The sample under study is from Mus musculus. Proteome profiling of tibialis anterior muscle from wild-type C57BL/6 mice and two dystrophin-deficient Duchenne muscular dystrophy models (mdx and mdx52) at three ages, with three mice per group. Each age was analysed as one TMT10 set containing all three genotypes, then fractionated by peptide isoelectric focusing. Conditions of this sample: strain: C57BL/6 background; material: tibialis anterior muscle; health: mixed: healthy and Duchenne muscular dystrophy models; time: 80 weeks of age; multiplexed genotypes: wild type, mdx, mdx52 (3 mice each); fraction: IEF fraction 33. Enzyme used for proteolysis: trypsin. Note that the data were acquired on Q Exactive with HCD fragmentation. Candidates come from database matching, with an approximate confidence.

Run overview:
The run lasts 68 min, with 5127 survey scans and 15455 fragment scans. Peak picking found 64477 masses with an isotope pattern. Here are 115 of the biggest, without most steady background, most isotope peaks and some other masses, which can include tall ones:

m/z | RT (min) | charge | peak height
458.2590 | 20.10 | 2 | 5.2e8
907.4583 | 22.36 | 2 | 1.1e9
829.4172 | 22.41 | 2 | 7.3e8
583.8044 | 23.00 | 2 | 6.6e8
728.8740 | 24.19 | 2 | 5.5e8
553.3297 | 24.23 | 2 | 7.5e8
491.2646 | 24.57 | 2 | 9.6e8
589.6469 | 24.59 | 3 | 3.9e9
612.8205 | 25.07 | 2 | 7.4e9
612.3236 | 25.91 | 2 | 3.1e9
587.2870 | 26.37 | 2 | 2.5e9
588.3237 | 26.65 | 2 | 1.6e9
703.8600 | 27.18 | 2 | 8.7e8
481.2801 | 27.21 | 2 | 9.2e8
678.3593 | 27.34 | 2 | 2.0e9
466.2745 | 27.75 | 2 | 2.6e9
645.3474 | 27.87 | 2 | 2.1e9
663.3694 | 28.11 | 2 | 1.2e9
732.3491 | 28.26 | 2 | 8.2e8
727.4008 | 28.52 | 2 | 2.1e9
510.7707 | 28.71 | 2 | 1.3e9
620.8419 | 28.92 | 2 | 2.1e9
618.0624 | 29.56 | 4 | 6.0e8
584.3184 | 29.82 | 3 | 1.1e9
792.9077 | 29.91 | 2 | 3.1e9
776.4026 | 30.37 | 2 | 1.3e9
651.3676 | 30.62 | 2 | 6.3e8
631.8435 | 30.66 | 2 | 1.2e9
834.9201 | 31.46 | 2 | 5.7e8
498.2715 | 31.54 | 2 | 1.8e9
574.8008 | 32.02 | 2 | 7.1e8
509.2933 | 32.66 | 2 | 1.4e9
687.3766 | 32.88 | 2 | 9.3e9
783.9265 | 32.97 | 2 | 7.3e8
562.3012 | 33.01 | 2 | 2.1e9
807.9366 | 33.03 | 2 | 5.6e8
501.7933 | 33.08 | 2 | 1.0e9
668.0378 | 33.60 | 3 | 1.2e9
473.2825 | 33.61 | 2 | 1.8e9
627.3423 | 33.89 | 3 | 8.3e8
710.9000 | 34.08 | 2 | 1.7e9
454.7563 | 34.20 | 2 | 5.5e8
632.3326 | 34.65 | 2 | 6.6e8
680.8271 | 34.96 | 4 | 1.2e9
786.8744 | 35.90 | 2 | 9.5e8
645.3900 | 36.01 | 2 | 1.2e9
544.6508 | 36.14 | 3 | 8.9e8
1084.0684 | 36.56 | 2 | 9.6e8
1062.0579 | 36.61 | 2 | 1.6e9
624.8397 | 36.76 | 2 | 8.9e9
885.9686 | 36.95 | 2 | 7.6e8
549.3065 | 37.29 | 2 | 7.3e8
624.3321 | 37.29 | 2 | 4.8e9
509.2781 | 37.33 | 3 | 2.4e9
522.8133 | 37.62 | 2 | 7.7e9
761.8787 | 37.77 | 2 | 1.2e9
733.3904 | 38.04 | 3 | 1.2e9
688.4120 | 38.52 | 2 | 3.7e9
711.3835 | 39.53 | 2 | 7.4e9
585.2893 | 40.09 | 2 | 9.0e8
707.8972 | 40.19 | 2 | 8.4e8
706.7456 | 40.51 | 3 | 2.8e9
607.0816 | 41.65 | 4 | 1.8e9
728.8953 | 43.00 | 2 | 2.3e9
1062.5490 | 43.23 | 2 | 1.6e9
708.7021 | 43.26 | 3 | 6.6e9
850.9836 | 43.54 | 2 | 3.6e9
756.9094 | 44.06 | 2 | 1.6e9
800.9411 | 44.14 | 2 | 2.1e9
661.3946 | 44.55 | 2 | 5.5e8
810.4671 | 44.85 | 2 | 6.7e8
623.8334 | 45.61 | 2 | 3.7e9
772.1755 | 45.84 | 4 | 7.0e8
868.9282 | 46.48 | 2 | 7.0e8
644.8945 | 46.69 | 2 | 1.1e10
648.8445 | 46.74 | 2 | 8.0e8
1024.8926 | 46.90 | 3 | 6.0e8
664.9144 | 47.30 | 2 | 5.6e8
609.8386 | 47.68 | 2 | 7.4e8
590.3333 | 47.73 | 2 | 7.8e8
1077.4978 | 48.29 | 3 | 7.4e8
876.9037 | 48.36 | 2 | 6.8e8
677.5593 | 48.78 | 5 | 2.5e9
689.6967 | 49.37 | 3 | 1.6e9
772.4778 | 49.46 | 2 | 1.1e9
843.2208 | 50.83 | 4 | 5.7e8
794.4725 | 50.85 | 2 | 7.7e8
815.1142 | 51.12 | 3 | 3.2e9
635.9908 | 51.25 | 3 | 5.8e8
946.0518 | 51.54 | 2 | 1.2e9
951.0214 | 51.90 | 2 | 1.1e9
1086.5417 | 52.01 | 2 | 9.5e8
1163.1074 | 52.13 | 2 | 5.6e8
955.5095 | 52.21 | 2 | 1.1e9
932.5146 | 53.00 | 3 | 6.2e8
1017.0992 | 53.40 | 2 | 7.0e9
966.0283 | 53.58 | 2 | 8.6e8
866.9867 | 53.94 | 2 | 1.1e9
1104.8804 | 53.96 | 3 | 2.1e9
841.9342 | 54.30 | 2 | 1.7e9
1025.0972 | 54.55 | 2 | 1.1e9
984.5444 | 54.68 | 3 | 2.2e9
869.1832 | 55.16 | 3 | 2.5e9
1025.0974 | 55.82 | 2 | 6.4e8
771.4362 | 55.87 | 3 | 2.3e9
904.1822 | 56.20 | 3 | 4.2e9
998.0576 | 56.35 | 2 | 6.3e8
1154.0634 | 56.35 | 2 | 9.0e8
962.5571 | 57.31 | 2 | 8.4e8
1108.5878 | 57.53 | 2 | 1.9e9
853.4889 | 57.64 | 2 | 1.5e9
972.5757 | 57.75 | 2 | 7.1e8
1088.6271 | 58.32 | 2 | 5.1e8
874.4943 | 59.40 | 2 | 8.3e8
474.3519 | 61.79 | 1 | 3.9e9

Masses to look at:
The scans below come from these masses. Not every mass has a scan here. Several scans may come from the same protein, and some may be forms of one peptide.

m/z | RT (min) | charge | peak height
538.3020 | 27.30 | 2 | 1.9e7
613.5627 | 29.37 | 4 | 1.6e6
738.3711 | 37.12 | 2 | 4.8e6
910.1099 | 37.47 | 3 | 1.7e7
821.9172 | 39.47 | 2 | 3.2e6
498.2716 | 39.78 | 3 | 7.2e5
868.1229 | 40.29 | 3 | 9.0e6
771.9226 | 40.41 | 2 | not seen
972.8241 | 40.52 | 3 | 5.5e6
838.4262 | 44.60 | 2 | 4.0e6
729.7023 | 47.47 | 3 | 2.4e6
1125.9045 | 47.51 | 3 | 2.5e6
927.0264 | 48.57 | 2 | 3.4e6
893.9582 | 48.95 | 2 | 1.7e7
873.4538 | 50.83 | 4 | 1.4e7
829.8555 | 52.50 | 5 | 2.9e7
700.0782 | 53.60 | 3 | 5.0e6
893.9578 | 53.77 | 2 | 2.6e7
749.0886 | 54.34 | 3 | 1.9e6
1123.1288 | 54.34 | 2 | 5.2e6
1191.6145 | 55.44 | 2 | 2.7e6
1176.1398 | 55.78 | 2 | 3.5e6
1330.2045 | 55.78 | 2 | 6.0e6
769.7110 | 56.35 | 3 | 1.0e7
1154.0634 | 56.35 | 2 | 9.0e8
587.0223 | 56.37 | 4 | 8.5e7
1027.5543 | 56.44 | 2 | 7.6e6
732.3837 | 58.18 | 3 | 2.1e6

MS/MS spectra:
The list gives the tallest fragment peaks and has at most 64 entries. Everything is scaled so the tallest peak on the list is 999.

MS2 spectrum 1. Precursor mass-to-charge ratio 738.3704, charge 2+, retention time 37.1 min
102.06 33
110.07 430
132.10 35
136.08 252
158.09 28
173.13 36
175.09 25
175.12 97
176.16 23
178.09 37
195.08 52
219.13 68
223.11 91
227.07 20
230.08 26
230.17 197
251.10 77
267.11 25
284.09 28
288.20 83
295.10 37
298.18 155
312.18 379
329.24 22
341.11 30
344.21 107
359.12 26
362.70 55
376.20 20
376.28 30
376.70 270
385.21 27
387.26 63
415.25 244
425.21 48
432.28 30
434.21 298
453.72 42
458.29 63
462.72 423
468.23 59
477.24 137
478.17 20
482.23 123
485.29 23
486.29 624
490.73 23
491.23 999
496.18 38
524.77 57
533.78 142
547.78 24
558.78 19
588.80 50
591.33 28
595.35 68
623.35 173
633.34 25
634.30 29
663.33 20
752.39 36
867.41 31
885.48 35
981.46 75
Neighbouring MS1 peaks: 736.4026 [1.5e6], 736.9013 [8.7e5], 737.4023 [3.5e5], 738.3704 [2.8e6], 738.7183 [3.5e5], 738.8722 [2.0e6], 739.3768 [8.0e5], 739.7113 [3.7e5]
Peak annotations:
mz,ion
491.23,b8++
486.29,b3
110.07,immonium H
462.72,b7++
434.21,b6++
136.08,immonium Y
415.25,b2
230.17,cleaved tag
623.35,b4
482.23,b8-H2O++
344.21,b1
223.11,YS-CO internal
251.10,YS internal
981.46,b8
219.13,y2
595.35,a4
458.29,a3
387.26,a2
425.21,b6-H2O++
453.72,b7-H2O++
752.39,b5
132.10,y1
102.06,immonium E
867.41,b6
230.08,DGG internal
359.12,EDGG internal
267.11,HE internal
547.78,b9++
Putative peptide: [TMT6plex]-NAAHEDGGIYSL
Est. probability: 0.99

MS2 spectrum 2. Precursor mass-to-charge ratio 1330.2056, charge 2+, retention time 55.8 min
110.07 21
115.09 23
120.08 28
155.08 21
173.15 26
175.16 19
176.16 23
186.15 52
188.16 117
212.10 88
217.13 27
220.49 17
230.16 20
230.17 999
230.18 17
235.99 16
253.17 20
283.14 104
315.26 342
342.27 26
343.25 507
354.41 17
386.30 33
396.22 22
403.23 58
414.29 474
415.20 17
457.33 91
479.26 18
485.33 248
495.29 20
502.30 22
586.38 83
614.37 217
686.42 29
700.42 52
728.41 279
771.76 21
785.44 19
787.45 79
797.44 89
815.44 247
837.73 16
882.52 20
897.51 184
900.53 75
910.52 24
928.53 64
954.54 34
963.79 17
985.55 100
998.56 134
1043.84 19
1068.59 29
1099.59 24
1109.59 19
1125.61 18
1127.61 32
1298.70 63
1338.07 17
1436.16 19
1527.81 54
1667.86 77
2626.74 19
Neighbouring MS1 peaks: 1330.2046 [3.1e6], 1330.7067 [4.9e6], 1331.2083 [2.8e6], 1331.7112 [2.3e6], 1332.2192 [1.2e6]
Peak annotations:
mz,ion
230.17,cleaved tag
343.25,b1
414.29,b2
315.26,a1
728.41,b5
485.33,b3
815.44,b6
614.37,b4
897.51,y8
998.56,y9
283.14,PNA internal
985.55,b8
457.33,a3
797.44,b6-H2O
212.10,PN internal
586.38,a4
787.45,a6
900.53,a7
928.53,b7
403.23,y3
1527.81,y14
700.42,a5
386.30,a2
1127.61,y10
686.42,y6
1068.59,b9-CH4SO
120.08,immonium F
910.52,b7-H2O
502.30,y4
396.22,PNAL internal
155.08,GP internal
495.29,PNALV internal
1109.59,y10-H2O
1125.61,b10-CH4SO
Putative peptide: [TMT6plex]-IAAENSIGM[Oxidation]GPFVETPNALVIRD
Est. probability: 0.99

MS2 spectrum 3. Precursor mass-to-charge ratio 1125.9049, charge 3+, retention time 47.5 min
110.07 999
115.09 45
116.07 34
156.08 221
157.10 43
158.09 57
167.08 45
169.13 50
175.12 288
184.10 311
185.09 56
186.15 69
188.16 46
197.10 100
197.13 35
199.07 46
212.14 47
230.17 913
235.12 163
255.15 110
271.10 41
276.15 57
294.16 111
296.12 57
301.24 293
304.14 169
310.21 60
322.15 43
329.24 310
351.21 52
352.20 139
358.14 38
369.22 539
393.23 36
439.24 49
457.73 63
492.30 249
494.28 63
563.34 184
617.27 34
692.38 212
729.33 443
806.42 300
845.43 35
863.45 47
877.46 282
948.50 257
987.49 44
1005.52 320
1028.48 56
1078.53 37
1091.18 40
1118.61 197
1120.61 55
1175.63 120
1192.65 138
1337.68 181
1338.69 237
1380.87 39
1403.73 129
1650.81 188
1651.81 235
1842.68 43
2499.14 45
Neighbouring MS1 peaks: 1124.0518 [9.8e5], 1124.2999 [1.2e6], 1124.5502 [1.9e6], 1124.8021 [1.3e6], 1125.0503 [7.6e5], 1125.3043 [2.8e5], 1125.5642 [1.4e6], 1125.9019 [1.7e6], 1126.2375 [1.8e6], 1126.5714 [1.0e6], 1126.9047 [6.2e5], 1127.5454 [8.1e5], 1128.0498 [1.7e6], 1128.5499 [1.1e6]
Peak annotations:
mz,ion
110.07,immonium H
230.17,cleaved tag
369.22,y3
729.33,y6
1005.52,b8
329.24,b1
806.42,b5
301.24,a1
175.12,y1
877.46,b6
948.50,b7
492.30,b2
1338.69,y12 M+1
1651.81,y15 M+1
692.38,b4
1118.61,b9
1650.81,y15
563.34,b3
1337.68,y12
304.14,PSH-H2O internal
235.12,HP internal
352.20,y3-NH3
1403.73,b11
1175.63,b10
255.15,y2-NH3
310.21,PVL internal
158.09,y1-NH3
1028.48,y9
185.09,PS internal
351.21,y3-H2O
169.13,PV-CO internal
167.08,PS-H2O internal
322.15,PSH internal
157.10,PS-CO internal
197.13,PV internal
Putative peptide: [TMT6plex]-VYAENAAGIGK[Succinyl]PSHPSEPVLAIDAC[Carbamidomethyl]EPPR at M+1
Est. probability: 0.90

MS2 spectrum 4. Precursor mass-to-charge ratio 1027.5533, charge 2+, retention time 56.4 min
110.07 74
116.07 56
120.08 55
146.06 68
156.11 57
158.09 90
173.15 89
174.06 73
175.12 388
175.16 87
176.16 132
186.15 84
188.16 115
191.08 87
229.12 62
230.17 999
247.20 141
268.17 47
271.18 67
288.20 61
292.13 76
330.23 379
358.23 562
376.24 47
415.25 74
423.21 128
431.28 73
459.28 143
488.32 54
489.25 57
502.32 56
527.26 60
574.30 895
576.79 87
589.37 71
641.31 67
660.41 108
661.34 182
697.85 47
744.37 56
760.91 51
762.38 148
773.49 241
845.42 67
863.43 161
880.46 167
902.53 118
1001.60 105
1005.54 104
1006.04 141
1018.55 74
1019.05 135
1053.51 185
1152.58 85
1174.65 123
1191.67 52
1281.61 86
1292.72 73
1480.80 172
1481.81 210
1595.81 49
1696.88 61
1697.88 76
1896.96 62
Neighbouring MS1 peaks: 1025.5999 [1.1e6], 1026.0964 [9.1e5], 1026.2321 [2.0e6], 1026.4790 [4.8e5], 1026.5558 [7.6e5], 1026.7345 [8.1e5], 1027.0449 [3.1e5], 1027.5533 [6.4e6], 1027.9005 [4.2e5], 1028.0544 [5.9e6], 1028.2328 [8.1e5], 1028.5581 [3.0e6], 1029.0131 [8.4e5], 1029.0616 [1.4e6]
Peak annotations:
mz,ion
230.17,cleaved tag
574.30,b3
358.23,b1
175.12,y1
330.23,a1
773.49,y7
1481.81,y13 M+1
1053.51,b7
661.34,b4
1480.80,y13
863.43,b6
762.38,b5
459.28,b2
1019.05,parent-NH3++
1174.65,y10-NH3
902.53,y8
660.41,y6
1001.60,y9
158.09,y1-NH3
1281.61,b9
1152.58,b8
292.13,TW[Trp->Kynurenin] internal
1697.88,y15 M+1
1018.55,parent-H2O++
431.28,a2
1292.72,y11
589.37,y5
845.42,b6-H2O
271.18,y2-NH3
229.12,VE internal
1696.88,y15
288.20,y2
744.37,b5-H2O
488.32,y4
1191.67,y10
Putative peptide: [TMT6plex]-QTDSTTW[Trp->Kynurenin]VELATTVIR
Est. probability: 0.90

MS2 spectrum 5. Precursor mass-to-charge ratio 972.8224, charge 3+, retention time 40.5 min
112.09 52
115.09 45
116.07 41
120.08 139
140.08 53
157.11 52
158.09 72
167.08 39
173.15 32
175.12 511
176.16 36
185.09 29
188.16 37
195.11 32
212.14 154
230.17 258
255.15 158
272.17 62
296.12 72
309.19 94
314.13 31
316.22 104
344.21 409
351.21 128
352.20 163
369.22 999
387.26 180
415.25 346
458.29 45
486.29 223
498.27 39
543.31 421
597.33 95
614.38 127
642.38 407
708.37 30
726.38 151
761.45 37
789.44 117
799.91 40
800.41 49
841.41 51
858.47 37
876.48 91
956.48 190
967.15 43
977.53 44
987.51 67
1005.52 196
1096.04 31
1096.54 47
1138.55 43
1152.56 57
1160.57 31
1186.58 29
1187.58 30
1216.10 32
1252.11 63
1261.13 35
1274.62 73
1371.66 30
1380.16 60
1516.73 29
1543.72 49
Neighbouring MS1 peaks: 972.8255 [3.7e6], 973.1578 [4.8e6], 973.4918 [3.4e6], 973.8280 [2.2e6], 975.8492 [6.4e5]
Peak annotations:
mz,ion
369.22,y3
175.12,y1
543.31,b4
344.21,b1
642.38,b5
415.25,b2
230.17,cleaved tag
486.29,b3
1005.52,b8
956.48,y18++
387.26,a2
352.20,y3-NH3
255.15,y2-NH3
726.38,y6
120.08,immonium F
351.21,y3-H2O
614.38,a5
789.44,b6
316.22,a1
597.33,y5
876.48,b7
1274.62,b23++
296.12,SEP-H2O internal
158.09,y1-NH3
987.51,b8-H2O
272.17,y2
1152.56,y10-NH3
157.11,y1-H2O
112.09,immonium R-NH3
841.41,y7
800.41,y15++ M+1
1096.54,b20++ M+1
458.29,a3
977.53,a8
967.15,parent-NH3+++
799.91,y15++
167.08,PS-H2O internal
498.27,y4
858.47,b7-H2O
761.45,a6
195.11,PP internal
1216.10,y23++
1160.57,b21++
314.13,SEP internal
1096.04,b20++
708.37,y6-H2O
1187.58,y22++
185.09,PS internal
Putative peptide: [TMT6plex]-NAAGVFSEPSESTGAITARDEVEPPR
Est. probability: 0.99

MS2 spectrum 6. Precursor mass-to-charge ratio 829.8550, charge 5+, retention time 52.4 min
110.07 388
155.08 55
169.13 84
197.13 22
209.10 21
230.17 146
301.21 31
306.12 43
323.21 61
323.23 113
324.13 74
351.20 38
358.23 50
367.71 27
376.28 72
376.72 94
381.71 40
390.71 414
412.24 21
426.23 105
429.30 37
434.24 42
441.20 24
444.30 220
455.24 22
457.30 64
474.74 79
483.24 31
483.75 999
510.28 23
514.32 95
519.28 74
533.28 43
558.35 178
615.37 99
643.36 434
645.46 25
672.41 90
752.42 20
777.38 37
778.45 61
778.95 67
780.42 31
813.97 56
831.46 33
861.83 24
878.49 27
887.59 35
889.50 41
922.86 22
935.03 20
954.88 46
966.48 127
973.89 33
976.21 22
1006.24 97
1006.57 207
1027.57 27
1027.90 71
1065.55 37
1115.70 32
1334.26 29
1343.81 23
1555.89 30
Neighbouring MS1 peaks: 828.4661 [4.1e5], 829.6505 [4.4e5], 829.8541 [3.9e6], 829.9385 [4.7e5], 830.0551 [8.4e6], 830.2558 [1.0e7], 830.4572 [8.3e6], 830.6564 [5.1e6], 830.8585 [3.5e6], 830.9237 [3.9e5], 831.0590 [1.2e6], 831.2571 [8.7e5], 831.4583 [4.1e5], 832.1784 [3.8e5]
Peak annotations:
mz,ion
483.75,b8++
643.36,b5
390.71,b6++
110.07,immonium H
444.30,y5++
558.35,y7++
230.17,cleaved tag
966.48,b8
323.23,y3++
426.23,b7++
615.37,a5
514.32,b4
672.41,y9++
169.13,VP-CO internal
474.74,b8-H2O++
324.13,GEH internal
376.28,y1
1027.90,y23+++ M+1
778.95,y11++ M+1
457.30,b3
778.45,y11++
813.97,y12++
155.08,PG internal
358.23,b2
533.28,b9++
306.12,GEH-H2O internal
381.71,b6-H2O++
351.20,VPGP internal
429.30,a3
1065.55,b9
887.59,y5
1115.70,y7
301.21,b1
780.42,b6
1555.89,y11
878.49,y13++
1027.57,y23+++
645.46,y3
441.20,PDID internal
861.83,y18+++
1343.81,y9
197.13,VP internal
976.21,y21+++
209.10,HA internal
935.03,y14++
Putative peptide: [TMT6plex]-AGVGEHADVPGPVM[Oxidation]VEEK[TMT6plex]LEAPDIDLDLELRK[TMT6plex]
Est. probability: 0.98

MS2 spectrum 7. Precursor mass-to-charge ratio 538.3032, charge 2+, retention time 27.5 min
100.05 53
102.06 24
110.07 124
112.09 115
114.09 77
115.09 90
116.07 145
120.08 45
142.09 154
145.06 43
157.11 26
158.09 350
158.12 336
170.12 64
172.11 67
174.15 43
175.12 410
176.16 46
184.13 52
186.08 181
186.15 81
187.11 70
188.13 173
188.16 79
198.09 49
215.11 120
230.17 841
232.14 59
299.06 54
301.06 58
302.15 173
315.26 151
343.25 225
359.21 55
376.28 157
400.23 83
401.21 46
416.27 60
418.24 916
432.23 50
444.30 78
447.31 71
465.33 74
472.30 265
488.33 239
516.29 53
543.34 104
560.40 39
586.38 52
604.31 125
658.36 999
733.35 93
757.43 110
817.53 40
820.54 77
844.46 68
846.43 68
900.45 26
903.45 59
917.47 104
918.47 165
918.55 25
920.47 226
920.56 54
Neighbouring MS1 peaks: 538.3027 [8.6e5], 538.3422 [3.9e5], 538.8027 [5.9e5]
Peak annotations:
mz,ion
658.36,b4
418.24,y4
230.17,cleaved tag
175.12,y1
158.09,y1-NH3
472.30,b2
343.25,b1
302.15,y3-NH3
315.26,a1
604.31,y6
215.11,y2-NH3
112.09,immonium R-NH3
757.43,b5
543.34,b3
733.35,y7
400.23,y4-H2O
444.30,a2
187.11,VS internal
844.46,b6
232.14,y2
401.21,y4-NH3
145.06,SG internal
157.11,y1-H2O
102.06,immonium E
Putative peptide: [TMT6plex]-LEADVSGR
Est. probability: 0.99

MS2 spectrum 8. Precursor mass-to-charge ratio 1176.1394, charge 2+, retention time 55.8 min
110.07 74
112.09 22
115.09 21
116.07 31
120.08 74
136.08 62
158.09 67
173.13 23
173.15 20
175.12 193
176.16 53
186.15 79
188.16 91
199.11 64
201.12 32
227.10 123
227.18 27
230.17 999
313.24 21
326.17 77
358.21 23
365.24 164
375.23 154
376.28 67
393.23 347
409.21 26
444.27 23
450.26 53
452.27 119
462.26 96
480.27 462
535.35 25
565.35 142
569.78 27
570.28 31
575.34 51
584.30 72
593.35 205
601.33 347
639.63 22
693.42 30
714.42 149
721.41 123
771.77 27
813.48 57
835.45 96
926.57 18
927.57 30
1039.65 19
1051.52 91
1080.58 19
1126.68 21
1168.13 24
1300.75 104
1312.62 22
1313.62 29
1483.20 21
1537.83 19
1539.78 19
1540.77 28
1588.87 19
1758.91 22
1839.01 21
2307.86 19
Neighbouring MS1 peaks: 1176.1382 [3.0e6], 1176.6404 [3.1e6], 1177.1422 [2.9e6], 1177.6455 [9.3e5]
Peak annotations:
mz,ion
230.17,cleaved tag
480.27,b2
393.23,b1
601.33,y5
593.35,b3
175.12,y1
365.24,a1
375.23,y3
714.42,y6
565.35,a3
721.41,b4
227.10,PQ[Deamidated] internal
452.27,a2
1300.75,y12
462.26,b2-H2O
835.45,b5
1051.52,b7
326.17,PQ[Deamidated]V internal
584.30,y5-NH3
158.09,y1-NH3
199.11,PQ[Deamidated]-CO internal
136.08,immonium Y
813.48,y7
575.34,b3-H2O
201.12,SI internal
693.42,a4
1313.62,b10 M+1
227.18,LL internal
173.13,SI-CO internal
358.21,y3-NH3
1758.91,y16
112.09,immonium R-NH3
1312.62,b10
1126.68,y10
1039.65,y9
926.57,y8
Putative peptide: [TMT6plex]-YSIQNTDSSSLLVIPQ[Deamidated]VTR
Est. probability: 0.98

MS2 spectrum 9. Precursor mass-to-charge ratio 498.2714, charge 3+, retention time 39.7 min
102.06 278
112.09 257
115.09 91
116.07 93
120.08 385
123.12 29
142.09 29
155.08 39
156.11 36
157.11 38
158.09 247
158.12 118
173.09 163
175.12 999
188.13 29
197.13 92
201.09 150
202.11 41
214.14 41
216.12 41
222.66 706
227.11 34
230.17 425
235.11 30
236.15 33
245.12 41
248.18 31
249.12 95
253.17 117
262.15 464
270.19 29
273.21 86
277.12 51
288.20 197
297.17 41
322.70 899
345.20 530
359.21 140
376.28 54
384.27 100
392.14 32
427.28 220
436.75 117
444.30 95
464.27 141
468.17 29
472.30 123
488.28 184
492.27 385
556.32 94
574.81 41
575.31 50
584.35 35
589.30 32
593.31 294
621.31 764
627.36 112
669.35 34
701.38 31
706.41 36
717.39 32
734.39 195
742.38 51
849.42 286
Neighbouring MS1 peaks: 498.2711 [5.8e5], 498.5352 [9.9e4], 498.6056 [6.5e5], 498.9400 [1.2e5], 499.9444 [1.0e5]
Peak annotations:
mz,ion
175.12,y1
322.70,y5++
621.31,b3
222.66,y3++
345.20,b1
230.17,cleaved tag
492.27,b2
120.08,immonium F
593.31,a3
849.42,b5
102.06,immonium E
112.09,immonium R-NH3
158.09,y1-NH3
427.28,y3-NH3
734.39,b4
173.09,AE-CO internal
201.09,AE internal
464.27,a2
436.75,y7++
627.36,y5-NH3
444.30,y3
249.12,FE-CO internal
556.32,y4-NH3
742.38,y6-NH3
277.12,FE internal
575.31,y9++ M+1
574.81,y9++
214.14,y3-NH3++
157.11,y1-H2O
270.19,LR internal
Putative peptide: [TMT6plex]-DFELDAELRR
Est. probability: 0.99

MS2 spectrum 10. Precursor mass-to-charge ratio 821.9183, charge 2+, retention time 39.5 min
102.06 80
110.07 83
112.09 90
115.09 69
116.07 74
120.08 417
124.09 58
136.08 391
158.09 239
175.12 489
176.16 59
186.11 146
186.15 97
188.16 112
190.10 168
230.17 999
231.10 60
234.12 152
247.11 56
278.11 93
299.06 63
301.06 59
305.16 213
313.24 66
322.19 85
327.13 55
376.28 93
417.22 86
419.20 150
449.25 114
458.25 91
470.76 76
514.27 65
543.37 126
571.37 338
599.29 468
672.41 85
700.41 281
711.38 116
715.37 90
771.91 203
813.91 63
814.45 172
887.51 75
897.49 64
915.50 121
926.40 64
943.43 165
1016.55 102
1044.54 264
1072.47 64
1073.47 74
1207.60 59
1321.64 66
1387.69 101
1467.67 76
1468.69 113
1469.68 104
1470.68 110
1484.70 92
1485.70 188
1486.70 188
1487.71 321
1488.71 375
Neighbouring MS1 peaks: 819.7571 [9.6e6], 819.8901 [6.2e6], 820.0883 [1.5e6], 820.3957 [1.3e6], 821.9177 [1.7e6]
Peak annotations:
mz,ion
230.17,cleaved tag
175.12,y1
599.29,y4
120.08,immonium F
136.08,immonium Y
571.37,b2
700.41,b3
1044.54,b6
158.09,y1-NH3
305.16,y2-NH3
814.45,b4
943.43,y7
419.20,y3-NH3
543.37,a2
915.50,b5
449.25,b5-H2O++
1016.55,a6
278.11,YN internal
458.25,b5++
112.09,immonium R-NH3
672.41,a3
322.19,y2
102.06,immonium E
887.51,a5
1073.47,y8 M+1
1321.64,b8
926.40,y7-NH3
1072.47,y8
897.49,b5-H2O
231.10,TE internal
1207.60,b7
Putative peptide: [TMT6plex]-LK[Succinyl]ENTEYNFR
Est. probability: 0.90

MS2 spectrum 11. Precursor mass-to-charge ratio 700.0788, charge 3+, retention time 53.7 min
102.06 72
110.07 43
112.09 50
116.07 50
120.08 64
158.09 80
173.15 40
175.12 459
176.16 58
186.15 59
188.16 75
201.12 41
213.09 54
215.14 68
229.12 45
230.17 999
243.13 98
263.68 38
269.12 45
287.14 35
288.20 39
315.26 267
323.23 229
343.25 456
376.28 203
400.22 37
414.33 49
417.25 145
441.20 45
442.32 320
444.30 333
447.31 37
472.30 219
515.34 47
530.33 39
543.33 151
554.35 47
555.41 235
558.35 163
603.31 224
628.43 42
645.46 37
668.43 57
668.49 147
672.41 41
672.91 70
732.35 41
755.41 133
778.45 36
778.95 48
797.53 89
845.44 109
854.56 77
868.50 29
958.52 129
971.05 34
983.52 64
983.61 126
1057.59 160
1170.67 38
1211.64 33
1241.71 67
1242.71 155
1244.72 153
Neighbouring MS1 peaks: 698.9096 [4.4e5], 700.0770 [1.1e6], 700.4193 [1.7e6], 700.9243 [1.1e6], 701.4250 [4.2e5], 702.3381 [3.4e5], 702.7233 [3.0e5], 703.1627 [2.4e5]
Relative to scan 6, the neutral mass is about 2047.02 Da lighter. Recurring here: scan 6's y1, y3, y3++, y5++, y7++, y9++ and y11++.
Peak annotations:
mz,ion
230.17,cleaved tag
343.25,b1
444.30,y5++
315.26,a1
323.23,y3++
472.30,b2
376.28,y1
558.35,y7++
543.33,b3
755.41,b5
102.06,immonium E
983.52,b7
112.09,immonium R-NH3
778.95,y11++ M+1
515.34,a3
441.20,PDID internal
628.43,y3-NH3
672.41,y9++
645.46,y3
778.45,y11++
1211.64,b9
868.50,b6
Putative peptide: [TMT6plex]-LEAPDIDLDLELRK[TMT6plex]
Est. probability: 0.99

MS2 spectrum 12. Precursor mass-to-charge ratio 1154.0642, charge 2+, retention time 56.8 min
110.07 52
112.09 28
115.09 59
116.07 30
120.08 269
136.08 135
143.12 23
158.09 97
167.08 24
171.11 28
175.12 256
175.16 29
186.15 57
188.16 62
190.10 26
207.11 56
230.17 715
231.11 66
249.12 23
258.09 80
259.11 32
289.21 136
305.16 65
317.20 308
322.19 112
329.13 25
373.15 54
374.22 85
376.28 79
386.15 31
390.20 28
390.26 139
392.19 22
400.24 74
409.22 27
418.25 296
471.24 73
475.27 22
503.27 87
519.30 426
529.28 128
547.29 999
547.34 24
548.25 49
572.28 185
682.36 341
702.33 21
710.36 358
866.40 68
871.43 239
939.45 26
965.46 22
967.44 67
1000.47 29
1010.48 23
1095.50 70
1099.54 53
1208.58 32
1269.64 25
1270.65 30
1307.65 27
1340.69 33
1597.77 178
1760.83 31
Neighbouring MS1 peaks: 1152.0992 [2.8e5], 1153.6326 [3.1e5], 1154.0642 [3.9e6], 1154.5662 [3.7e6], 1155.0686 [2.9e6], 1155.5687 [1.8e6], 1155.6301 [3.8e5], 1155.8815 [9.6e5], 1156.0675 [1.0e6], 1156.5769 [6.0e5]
Peak annotations:
mz,ion
547.29,b3
230.17,cleaved tag
519.30,a3
710.36,b4
682.36,a4
317.20,b1
418.25,b2
120.08,immonium F
175.12,y1
871.43,y7
572.28,y4
1597.77,y14
390.26,a2
289.21,a1
136.08,immonium Y
529.28,b3-H2O
322.19,y2
158.09,y1-NH3
258.09,PC[Carbamidomethyl] internal
400.24,b2-H2O
1095.50,b8
967.44,b6
305.16,y2-NH3
1099.54,y9
1340.69,y12
1208.58,b9
386.15,PC[Carbamidomethyl]AG internal
1760.83,y15
1270.65,y11 M+1
1000.47,y8
171.11,GL internal
112.09,immonium R-NH3
409.22,y3
1307.65,b10
939.45,a6
329.13,PC[Carbamidomethyl]A internal
1269.64,y11
143.12,GL-CO internal
392.19,y3-NH3
Putative peptide: [TMT6plex]-STEYPC[Carbamidomethyl]AGLVEGLEYSFR
Est. probability: 0.99

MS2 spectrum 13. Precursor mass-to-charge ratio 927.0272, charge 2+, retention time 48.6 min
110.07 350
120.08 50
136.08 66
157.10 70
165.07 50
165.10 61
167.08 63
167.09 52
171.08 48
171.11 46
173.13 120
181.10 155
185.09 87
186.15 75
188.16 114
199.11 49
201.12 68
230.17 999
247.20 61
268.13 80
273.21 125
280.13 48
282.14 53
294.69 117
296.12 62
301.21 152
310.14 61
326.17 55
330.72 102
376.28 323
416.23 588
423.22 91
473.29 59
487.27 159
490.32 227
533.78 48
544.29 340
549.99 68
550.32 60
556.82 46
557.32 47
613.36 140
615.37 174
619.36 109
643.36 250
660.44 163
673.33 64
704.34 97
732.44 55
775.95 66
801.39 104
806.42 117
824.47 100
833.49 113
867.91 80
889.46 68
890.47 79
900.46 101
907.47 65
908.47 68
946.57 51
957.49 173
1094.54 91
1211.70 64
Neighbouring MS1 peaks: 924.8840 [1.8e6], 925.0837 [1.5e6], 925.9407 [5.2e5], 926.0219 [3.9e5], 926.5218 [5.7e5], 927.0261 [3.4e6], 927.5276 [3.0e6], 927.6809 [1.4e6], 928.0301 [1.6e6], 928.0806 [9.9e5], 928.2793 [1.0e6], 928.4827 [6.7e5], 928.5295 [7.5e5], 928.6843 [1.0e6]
Peak annotations:
mz,ion
230.17,cleaved tag
416.23,b2
544.29,b4
376.28,y1
643.36,b5
490.32,y2
615.37,a5
487.27,b3
301.21,b1
273.21,a1
806.42,b6
833.49,y5
619.36,y3
908.47,b7 M+1
889.46,b7-H2O
136.08,immonium Y
907.47,b7
473.29,y2-NH3
732.44,y4
946.57,y6
Putative peptide: [TMT6plex]-ADAGVYTITLENK[TMT6plex]
Est. probability: 0.99

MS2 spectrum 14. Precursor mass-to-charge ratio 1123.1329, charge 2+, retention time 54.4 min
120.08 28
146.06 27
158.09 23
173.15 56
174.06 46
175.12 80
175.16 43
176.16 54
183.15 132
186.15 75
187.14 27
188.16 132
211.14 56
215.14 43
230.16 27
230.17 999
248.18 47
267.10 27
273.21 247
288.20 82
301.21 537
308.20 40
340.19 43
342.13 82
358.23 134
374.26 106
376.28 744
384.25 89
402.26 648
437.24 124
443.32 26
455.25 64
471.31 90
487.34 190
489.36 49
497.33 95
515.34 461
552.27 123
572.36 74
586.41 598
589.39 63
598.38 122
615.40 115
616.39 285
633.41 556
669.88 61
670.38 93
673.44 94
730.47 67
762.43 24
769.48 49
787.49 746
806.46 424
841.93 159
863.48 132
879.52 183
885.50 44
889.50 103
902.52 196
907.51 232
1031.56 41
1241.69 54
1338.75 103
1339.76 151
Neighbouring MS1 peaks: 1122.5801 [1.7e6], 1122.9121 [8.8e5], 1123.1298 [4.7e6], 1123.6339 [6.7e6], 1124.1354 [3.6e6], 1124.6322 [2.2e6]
Peak annotations:
mz,ion
230.17,cleaved tag
787.49,y6
376.28,y1
402.26,b2
586.41,y3
301.21,b1
515.34,b3
806.46,b5
616.39,b4
273.21,a1
907.51,b6
902.52,y7
487.34,a3
879.52,a6
1339.76,y11 M+1
183.15,PL-CO internal
437.24,PPLE internal
552.27,PPLED internal
598.38,b4-H2O
374.26,a2
889.50,b6-H2O
1338.75,y11
497.33,b3-H2O
673.44,y4
670.38,y11++ M+1
384.25,b2-H2O
730.47,y5
669.88,y11++
211.14,PL internal
1241.69,y10
769.48,y6-H2O
489.36,y2
340.19,PLE internal
215.14,TL internal
1031.56,y8
308.20,PPL internal
187.14,TL-CO internal
Putative peptide: [TMT6plex]-ATLTW[Trp->Kynurenin]TPPLEDGGSPIK[TMT6plex]
Est. probability: 0.90

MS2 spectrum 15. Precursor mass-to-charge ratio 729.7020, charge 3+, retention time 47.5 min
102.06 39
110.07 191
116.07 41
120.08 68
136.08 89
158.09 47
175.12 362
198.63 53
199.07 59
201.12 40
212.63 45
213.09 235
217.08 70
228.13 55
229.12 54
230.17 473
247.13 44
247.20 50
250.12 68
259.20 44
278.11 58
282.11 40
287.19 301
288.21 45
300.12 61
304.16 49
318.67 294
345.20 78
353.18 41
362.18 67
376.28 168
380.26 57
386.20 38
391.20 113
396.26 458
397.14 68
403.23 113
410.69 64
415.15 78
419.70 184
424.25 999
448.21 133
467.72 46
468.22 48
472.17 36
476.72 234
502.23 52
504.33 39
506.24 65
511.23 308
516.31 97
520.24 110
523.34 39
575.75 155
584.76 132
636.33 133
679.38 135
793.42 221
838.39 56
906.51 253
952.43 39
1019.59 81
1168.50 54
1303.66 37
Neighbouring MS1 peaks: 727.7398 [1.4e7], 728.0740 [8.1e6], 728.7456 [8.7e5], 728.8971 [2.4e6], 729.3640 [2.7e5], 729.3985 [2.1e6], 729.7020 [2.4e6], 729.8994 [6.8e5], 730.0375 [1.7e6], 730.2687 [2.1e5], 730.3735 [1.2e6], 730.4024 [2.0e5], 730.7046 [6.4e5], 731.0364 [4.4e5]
Peak annotations:
mz,ion
424.25,b2
230.17,cleaved tag
396.26,a2
175.12,y1
511.23,b9-H2O++
287.19,b1
318.67,b4++
906.51,y7
213.09,PD internal
476.72,b8++
793.42,y6
110.07,immonium H
419.70,b6++
575.75,b10-H2O++
679.38,y5
636.33,b4
448.21,b7++
584.76,b10++
403.23,y3
391.20,INY internal
520.24,b9++
516.31,y4
136.08,immonium Y
1019.59,y8
415.15,PDSD internal
217.08,SE internal
250.12,NY-CO internal
362.18,b5++
410.69,b6-H2O++
300.12,PDS internal
199.07,SE-H2O internal
278.11,NY internal
838.39,b6
228.13,IN internal
1168.50,b10
229.12,VE internal
304.16,y2
468.22,b8-H2O++ M+1
158.09,y1-NH3
467.72,b8-H2O++
212.63,b2++
259.20,a1
353.18,b5-H2O++
282.11,PDS-H2O internal
201.12,VE-CO internal
952.43,b8
102.06,immonium E
386.20,y3-NH3
472.17,PDSDG internal
Putative peptide: [TMT6plex]-GHPDSDGGSEIINYIVER
Est. probability: 0.99

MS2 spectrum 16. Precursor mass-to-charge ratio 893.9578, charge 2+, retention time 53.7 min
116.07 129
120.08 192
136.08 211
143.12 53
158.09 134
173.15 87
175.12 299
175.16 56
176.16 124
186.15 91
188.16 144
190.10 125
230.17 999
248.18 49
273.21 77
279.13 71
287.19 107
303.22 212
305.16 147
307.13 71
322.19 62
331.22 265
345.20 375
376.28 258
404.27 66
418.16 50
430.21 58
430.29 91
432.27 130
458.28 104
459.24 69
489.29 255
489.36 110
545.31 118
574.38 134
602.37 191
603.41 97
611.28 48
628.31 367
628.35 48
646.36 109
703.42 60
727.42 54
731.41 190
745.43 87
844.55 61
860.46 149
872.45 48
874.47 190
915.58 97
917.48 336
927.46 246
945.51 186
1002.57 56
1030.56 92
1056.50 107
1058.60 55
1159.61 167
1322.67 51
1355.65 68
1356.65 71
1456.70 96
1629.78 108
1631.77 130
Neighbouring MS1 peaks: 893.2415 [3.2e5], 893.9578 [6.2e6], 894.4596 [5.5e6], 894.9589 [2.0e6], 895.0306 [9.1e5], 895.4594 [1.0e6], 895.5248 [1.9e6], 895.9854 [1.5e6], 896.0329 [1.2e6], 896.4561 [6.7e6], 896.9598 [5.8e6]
Peak annotations: -
Putative peptide: not identified

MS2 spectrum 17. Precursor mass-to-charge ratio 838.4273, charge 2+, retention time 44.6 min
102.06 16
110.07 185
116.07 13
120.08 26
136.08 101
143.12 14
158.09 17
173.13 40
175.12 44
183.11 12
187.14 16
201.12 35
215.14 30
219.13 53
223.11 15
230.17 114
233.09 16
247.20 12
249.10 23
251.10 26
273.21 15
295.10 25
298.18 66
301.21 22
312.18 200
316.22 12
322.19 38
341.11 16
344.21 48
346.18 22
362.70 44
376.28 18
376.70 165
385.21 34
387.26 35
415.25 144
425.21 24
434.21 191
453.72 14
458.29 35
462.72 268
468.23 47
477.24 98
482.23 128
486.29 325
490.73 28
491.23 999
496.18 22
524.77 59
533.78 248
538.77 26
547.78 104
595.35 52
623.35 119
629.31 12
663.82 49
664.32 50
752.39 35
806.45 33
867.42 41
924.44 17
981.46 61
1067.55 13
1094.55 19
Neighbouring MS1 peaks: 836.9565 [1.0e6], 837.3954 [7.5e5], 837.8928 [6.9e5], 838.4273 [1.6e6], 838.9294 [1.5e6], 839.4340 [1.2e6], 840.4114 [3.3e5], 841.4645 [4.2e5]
Against scan 1, the neutral mass is about 200.11 Da heavier. Recurring here: scan 1's b3, b4, b5, b6, b7++, b8, b8++ and b9++.
Peak annotations:
mz,ion
491.23,b8++
486.29,b3
462.72,b7++
110.07,immonium H
415.25,b2
482.23,b8-H2O++
623.35,b4
230.17,cleaved tag
547.78,b9++
136.08,immonium Y
981.46,b8
219.13,y2
595.35,a4
664.32,b11-H2O++ M+1
663.82,b11-H2O++
344.21,b1
867.42,b6
752.39,b5
458.29,a3
387.26,a2
201.12,y2-H2O
215.14,LT internal
251.10,YS internal
538.77,b9-H2O++
1094.55,b9
924.44,b7
102.06,immonium E
233.09,YS-H2O internal
187.14,LT-CO internal
223.11,YS-CO internal
453.72,b7-H2O++
629.31,b10++
316.22,a1
Putative peptide: [TMT6plex]-NAAHEDGGIYSLTV
Est. probability: 0.99

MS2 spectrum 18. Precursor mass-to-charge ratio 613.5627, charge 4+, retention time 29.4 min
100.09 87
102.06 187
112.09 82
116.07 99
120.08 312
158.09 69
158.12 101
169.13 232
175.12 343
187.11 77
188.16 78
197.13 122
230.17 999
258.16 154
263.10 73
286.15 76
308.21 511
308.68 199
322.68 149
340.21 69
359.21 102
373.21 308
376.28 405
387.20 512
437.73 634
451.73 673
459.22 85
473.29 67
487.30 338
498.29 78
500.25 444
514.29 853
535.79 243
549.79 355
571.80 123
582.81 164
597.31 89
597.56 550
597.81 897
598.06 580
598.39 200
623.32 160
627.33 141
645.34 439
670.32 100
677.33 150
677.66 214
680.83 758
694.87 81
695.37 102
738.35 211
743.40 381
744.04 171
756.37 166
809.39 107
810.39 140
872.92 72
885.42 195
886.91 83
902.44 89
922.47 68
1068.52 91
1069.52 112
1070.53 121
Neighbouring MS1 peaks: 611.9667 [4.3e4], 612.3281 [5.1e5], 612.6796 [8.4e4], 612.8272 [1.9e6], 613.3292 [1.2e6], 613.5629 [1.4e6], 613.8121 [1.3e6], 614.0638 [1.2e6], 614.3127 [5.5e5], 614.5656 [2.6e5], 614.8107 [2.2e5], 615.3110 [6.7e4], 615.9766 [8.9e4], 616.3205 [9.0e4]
Peak annotations:
mz,ion
230.17,cleaved tag
597.81,parent-CH4SO++++ M+1
680.83,b9++
451.73,b5++
598.06,parent-CH4SO++++ M+2
597.56,parent-CH4SO++++
387.20,b4++
308.21,y3-CH4SO++
500.25,b6++
376.28,y1
549.79,b7++
120.08,immonium F
885.42,b5-NH3
102.06,immonium E
756.37,b4-NH3
623.32,b8++
258.16,b2++
322.68,b3++
627.33,b3-NH3
359.21,b1
902.44,b5
459.22,PVFD internal
886.91,b13++
112.09,immonium R-NH3
498.29,b2-NH3
340.21,y3++
Putative peptide: [TMT6plex]-EREEEPVFDVD[Dehydrated]SEM[Oxidation]RK[TMT6plex]
Est. probability: 0.60
Next best: [TMT6plex]-EREEEPVFDVDS[Dehydrated]EM[Oxidation]RK[TMT6plex] (0.15); [TMT6plex]-EREEEPVFDVDSE[Dehydrated]M[Oxidation]RK[TMT6plex] (0.10)
Same sequence; the site is what is uncertain.

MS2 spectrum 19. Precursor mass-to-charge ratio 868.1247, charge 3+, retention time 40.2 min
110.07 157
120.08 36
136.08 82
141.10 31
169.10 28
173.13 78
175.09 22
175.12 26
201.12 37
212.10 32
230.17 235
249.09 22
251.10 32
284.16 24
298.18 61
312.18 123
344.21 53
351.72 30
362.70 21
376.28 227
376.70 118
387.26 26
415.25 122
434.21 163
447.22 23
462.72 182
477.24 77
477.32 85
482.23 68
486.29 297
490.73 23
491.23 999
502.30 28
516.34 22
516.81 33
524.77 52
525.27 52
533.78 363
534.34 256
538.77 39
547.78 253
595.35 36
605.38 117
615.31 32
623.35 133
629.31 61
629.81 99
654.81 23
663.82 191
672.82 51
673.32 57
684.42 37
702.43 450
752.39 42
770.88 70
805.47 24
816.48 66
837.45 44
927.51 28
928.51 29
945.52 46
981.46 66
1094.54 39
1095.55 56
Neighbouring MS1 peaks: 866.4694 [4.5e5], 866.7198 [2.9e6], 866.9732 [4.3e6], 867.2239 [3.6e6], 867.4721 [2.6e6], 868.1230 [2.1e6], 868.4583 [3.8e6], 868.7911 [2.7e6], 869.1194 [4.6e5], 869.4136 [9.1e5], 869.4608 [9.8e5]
Compared with scan 17, the neutral mass is about 926.51 Da heavier. Recurring here: scan 17's b4, b5, b7++, b8, b8++, b9, b9++ and b10++.
Peak annotations:
mz,ion
491.23,b8++
702.43,y5
486.29,b3
534.34,y3
547.78,b9++
230.17,cleaved tag
376.28,y1
663.82,b11-H2O++
462.72,b7++
434.21,b6++
110.07,immonium H
623.35,b4
312.18,b4++
415.25,b2
376.70,b5++
605.38,y4
477.32,y2
136.08,immonium Y
173.13,SL-CO internal
770.88,b13-H2O++
482.23,b8-H2O++
981.46,b8
816.48,y6
629.31,b10++
673.32,b11++ M+1
344.21,b1
672.82,b11++
945.52,y7
752.39,b5
1094.54,b9
538.77,b9-H2O++
684.42,y5-H2O
201.12,SL internal
595.35,a4
251.10,YS internal
212.10,NP internal
141.10,PA-CO internal
351.72,y5++
927.51,y7-H2O
169.10,PA internal
387.26,a2
516.34,y3-H2O
Putative peptide: [TMT6plex]-NAAHEDGGIYSLTVENPAGTK[TMT6plex]
Est. probability: 0.99

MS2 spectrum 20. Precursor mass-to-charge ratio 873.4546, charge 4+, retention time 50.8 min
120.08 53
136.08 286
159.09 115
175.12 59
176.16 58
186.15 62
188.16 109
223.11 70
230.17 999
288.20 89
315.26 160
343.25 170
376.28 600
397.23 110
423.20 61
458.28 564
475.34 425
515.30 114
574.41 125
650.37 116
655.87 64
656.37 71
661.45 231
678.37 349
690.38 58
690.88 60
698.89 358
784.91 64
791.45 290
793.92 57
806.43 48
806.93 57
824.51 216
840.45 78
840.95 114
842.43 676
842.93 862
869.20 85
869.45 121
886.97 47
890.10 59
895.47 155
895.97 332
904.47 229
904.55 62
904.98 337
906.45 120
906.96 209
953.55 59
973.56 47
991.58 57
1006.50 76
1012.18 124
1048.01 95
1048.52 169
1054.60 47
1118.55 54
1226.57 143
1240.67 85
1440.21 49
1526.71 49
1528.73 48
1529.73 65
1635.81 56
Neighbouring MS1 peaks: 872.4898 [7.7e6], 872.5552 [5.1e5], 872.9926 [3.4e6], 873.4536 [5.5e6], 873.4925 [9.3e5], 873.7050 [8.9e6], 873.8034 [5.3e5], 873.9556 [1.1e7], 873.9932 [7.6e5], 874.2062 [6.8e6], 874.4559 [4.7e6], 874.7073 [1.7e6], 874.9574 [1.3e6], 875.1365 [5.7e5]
Peak annotations:
mz,ion
230.17,cleaved tag
842.93,b12++ M+1
842.43,b12++
376.28,y1
458.28,b2
475.34,y2
698.89,y9++
678.37,b4
895.97,y13-NH3++
791.45,b5
136.08,immonium Y
661.45,y4
824.51,y5
906.96,b13++ M+1
343.25,b1
1048.52,b16++ M+1
315.26,a1
895.47,y13-H2O++
574.41,y3
869.45,parent-NH3++++ M+1
906.45,b13++
650.37,a4
159.09,immonium W
840.95,y12++ M+1
515.30,b3
1048.01,b16++
1240.67,y8
869.20,parent-NH3++++
840.45,y12++
656.37,b9++ M+1
784.91,b11++
655.87,b9++
690.88,y9-NH3++ M+1
953.55,y6
690.38,y9-NH3++
1054.60,y7
973.56,b7-H2O
Putative peptide: [TMT6plex]-IDGYIISYREEDQPADRWTEYSVVK[TMT6plex]
Est. probability: 0.99

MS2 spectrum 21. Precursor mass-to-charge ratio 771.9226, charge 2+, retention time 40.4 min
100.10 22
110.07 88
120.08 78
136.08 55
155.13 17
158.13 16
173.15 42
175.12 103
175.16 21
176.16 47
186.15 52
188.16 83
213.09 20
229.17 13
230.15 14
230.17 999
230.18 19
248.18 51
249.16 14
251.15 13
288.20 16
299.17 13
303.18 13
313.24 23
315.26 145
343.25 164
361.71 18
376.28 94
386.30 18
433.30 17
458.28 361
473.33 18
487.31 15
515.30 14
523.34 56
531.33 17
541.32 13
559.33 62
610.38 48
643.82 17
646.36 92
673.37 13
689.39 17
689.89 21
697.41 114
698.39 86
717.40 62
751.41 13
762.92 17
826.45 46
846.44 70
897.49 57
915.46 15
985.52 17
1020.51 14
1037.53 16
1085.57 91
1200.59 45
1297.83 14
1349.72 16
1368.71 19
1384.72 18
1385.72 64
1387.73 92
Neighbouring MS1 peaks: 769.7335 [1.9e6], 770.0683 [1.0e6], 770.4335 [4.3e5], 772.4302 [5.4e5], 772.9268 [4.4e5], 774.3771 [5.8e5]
Peak annotations:
mz,ion
230.17,cleaved tag
458.28,b2
343.25,b1
315.26,a1
697.41,y4
646.36,b4
1085.57,y8
120.08,immonium F
846.44,b6
717.40,b5
559.33,b3
897.49,y6
523.34,y2
610.38,y3
826.45,y5
1200.59,y9
689.89,b9++ M+1
531.33,a3
689.39,b9++
762.92,parent-H2O++
915.46,b7-H2O
1020.51,b8
541.32,b3-H2O
Putative peptide: [TMT6plex]-IDTSAESSK[TMT6plex]F
Est. probability: 0.99

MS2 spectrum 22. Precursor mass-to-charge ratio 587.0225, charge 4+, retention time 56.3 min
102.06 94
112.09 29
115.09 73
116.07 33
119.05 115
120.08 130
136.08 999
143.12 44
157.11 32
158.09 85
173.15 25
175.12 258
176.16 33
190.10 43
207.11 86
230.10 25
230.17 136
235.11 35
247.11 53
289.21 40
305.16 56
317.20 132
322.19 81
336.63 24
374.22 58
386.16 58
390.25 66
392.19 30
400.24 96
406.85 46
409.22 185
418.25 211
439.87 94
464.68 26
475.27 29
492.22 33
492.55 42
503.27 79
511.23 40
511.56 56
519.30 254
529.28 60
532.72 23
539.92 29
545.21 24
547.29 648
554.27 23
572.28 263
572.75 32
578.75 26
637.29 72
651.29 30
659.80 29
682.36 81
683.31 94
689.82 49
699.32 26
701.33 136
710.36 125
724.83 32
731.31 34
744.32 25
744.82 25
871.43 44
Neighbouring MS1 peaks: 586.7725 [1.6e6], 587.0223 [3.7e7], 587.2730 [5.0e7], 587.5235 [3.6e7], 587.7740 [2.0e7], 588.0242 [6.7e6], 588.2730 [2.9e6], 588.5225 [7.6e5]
Relative to scan 12, this peptide measures about 37.95 Da heavier. The peaks in common include scan 12's b2, b3, b4, y1, y2, y3, y4 and y7.
Peak annotations:
mz,ion
136.08,immonium Y
547.29,b3
572.28,y4
175.12,y1
519.30,a3
418.25,b2
409.22,y3
230.17,cleaved tag
701.33,y5
317.20,b1
120.08,immonium F
710.36,b4
400.24,b2-H2O
102.06,immonium E
683.31,y5-H2O
207.11,SF-CO internal
158.09,y1-NH3
322.19,y2
682.36,a4
390.25,a2
529.28,b3-H2O
305.16,y2-NH3
689.82,y12++
871.43,y7
289.21,a1
235.11,SF internal
157.11,y1-H2O
392.19,y3-NH3
112.09,immonium R-NH3
554.27,y4-H2O
Putative peptide: [TMT6plex]-STEYPC[Carbamidomethyl]AGLVEGLEYSFR + a calcium ion in place of two protons (+37.947 Da) (site open)
Est. probability: 0.90

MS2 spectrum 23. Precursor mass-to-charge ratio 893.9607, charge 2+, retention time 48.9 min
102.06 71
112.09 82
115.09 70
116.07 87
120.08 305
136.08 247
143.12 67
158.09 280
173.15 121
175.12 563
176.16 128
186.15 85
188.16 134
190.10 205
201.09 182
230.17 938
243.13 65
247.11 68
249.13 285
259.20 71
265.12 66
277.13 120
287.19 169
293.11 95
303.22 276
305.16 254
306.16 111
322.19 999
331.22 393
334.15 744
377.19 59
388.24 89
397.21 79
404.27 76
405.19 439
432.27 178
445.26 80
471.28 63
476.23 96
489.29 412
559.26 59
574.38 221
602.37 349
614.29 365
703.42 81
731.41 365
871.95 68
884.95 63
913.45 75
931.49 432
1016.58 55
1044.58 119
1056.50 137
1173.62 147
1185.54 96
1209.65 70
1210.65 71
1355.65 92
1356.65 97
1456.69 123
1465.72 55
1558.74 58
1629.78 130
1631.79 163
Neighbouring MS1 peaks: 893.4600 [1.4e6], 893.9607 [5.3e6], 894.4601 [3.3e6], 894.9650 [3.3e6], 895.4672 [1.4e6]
Peak annotations:
mz,ion
322.19,y2
230.17,cleaved tag
175.12,y1
931.49,b7
489.29,b3
331.22,b1
614.29,y4
731.41,b5
602.37,b4
120.08,immonium F
158.09,y1-NH3
303.22,a1
305.16,y2-NH3
136.08,immonium Y
574.38,a4
201.09,E[Methyl]G internal
432.27,b2
1173.62,b9
1056.50,y8
1456.69,y12
1044.58,b8
1356.65,y11 M+1
1185.54,y9
293.11,EY internal
1355.65,y11
112.09,immonium R-NH3
703.42,a5
404.27,a2
913.45,y7
102.06,immonium E
265.12,EY-CO internal
243.13,LE internal
471.28,b3-H2O
884.95,parent-H2O++
1016.58,a8
1465.72,b11
Putative peptide: [TMT6plex]-TTGLEE[Methyl]GIEYEFR
Est. probability: 0.90

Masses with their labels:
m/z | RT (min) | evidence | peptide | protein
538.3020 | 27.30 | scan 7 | [TMT6plex]-LEADVSGR | Ttn
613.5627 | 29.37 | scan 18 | [TMT6plex]-EREEEPVFDVD[Dehydrated]SEM[Oxidation]RK[TMT6plex] (site uncertain) | Ttn
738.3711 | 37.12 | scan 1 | [TMT6plex]-NAAHEDGGIYSL | Ttn
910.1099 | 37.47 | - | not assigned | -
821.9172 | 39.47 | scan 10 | [TMT6plex]-LK[Succinyl]ENTEYNFR | Ttn
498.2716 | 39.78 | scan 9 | [TMT6plex]-DFELDAELRR | Ttn
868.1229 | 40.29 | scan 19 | [TMT6plex]-NAAHEDGGIYSLTVENPAGTK[TMT6plex] | Ttn
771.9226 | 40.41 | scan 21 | [TMT6plex]-IDTSAESSK[TMT6plex]F | Ttn
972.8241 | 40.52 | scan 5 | [TMT6plex]-NAAGVFSEPSESTGAITARDEVEPPR | Ttn
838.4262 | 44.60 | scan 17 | [TMT6plex]-NAAHEDGGIYSLTV | Ttn
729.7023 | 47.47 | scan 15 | [TMT6plex]-GHPDSDGGSEIINYIVER | Ttn
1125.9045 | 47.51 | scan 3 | [TMT6plex]-VYAENAAGIGK[Succinyl]PSHPSEPVLAIDAC[Carbamidomethyl]EPPR at M+1 | Ttn
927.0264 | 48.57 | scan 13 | [TMT6plex]-ADAGVYTITLENK[TMT6plex] | Ttn
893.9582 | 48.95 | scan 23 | [TMT6plex]-TTGLEE[Methyl]GIEYEFR | Ttn
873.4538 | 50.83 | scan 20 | [TMT6plex]-IDGYIISYREEDQPADRWTEYSVVK[TMT6plex] | Ttn
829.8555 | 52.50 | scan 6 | [TMT6plex]-AGVGEHADVPGPVM[Oxidation]VEEK[TMT6plex]LEAPDIDLDLELRK[TMT6plex] | Ttn
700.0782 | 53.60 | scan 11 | [TMT6plex]-LEAPDIDLDLELRK[TMT6plex] | Ttn
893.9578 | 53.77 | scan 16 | not assigned | -
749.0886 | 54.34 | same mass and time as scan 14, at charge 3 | [TMT6plex]-ATLTW[Trp->Kynurenin]TPPLEDGGSPIK[TMT6plex] | Ttn
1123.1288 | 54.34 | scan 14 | [TMT6plex]-ATLTW[Trp->Kynurenin]TPPLEDGGSPIK[TMT6plex] | Ttn
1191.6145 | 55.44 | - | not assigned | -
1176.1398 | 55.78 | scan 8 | [TMT6plex]-YSIQNTDSSSLLVIPQ[Deamidated]VTR | Ttn
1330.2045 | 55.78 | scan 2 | [TMT6plex]-IAAENSIGM[Oxidation]GPFVETPNALVIRD | Ttn
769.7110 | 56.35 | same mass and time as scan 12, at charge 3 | [TMT6plex]-STEYPC[Carbamidomethyl]AGLVEGLEYSFR | Ttn
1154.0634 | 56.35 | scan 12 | [TMT6plex]-STEYPC[Carbamidomethyl]AGLVEGLEYSFR | Ttn
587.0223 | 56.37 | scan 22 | [TMT6plex]-STEYPC[Carbamidomethyl]AGLVEGLEYSFR with a calcium ion in place of two protons (+37.947 Da); the site is not settled | Ttn
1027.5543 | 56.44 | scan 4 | [TMT6plex]-QTDSTTW[Trp->Kynurenin]VELATTVIR | Ttn
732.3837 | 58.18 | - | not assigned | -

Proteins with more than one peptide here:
- Scans 1, 2, 3, 4, 5, 6, 7, 8, 9, 10, 11, 12, 13, 14, 15, 17, 18, 19, 20, 21, 22 and 23: 21 peptides of Titin (Ttn, A2ASS6). These scans cover residues 16241-16253, 18479-18501, 19067-19087, 20041-20050, 20619-20643, 20937-20954, 22278-22294, 22564-22573, 22989-23004, 23270-23277, 23465-23482, 24191-24203, 24306-24331, 24708-24739, 26857-26866, 27968-27983, 28533-28561 and 29107-29125 of its 35213 residues.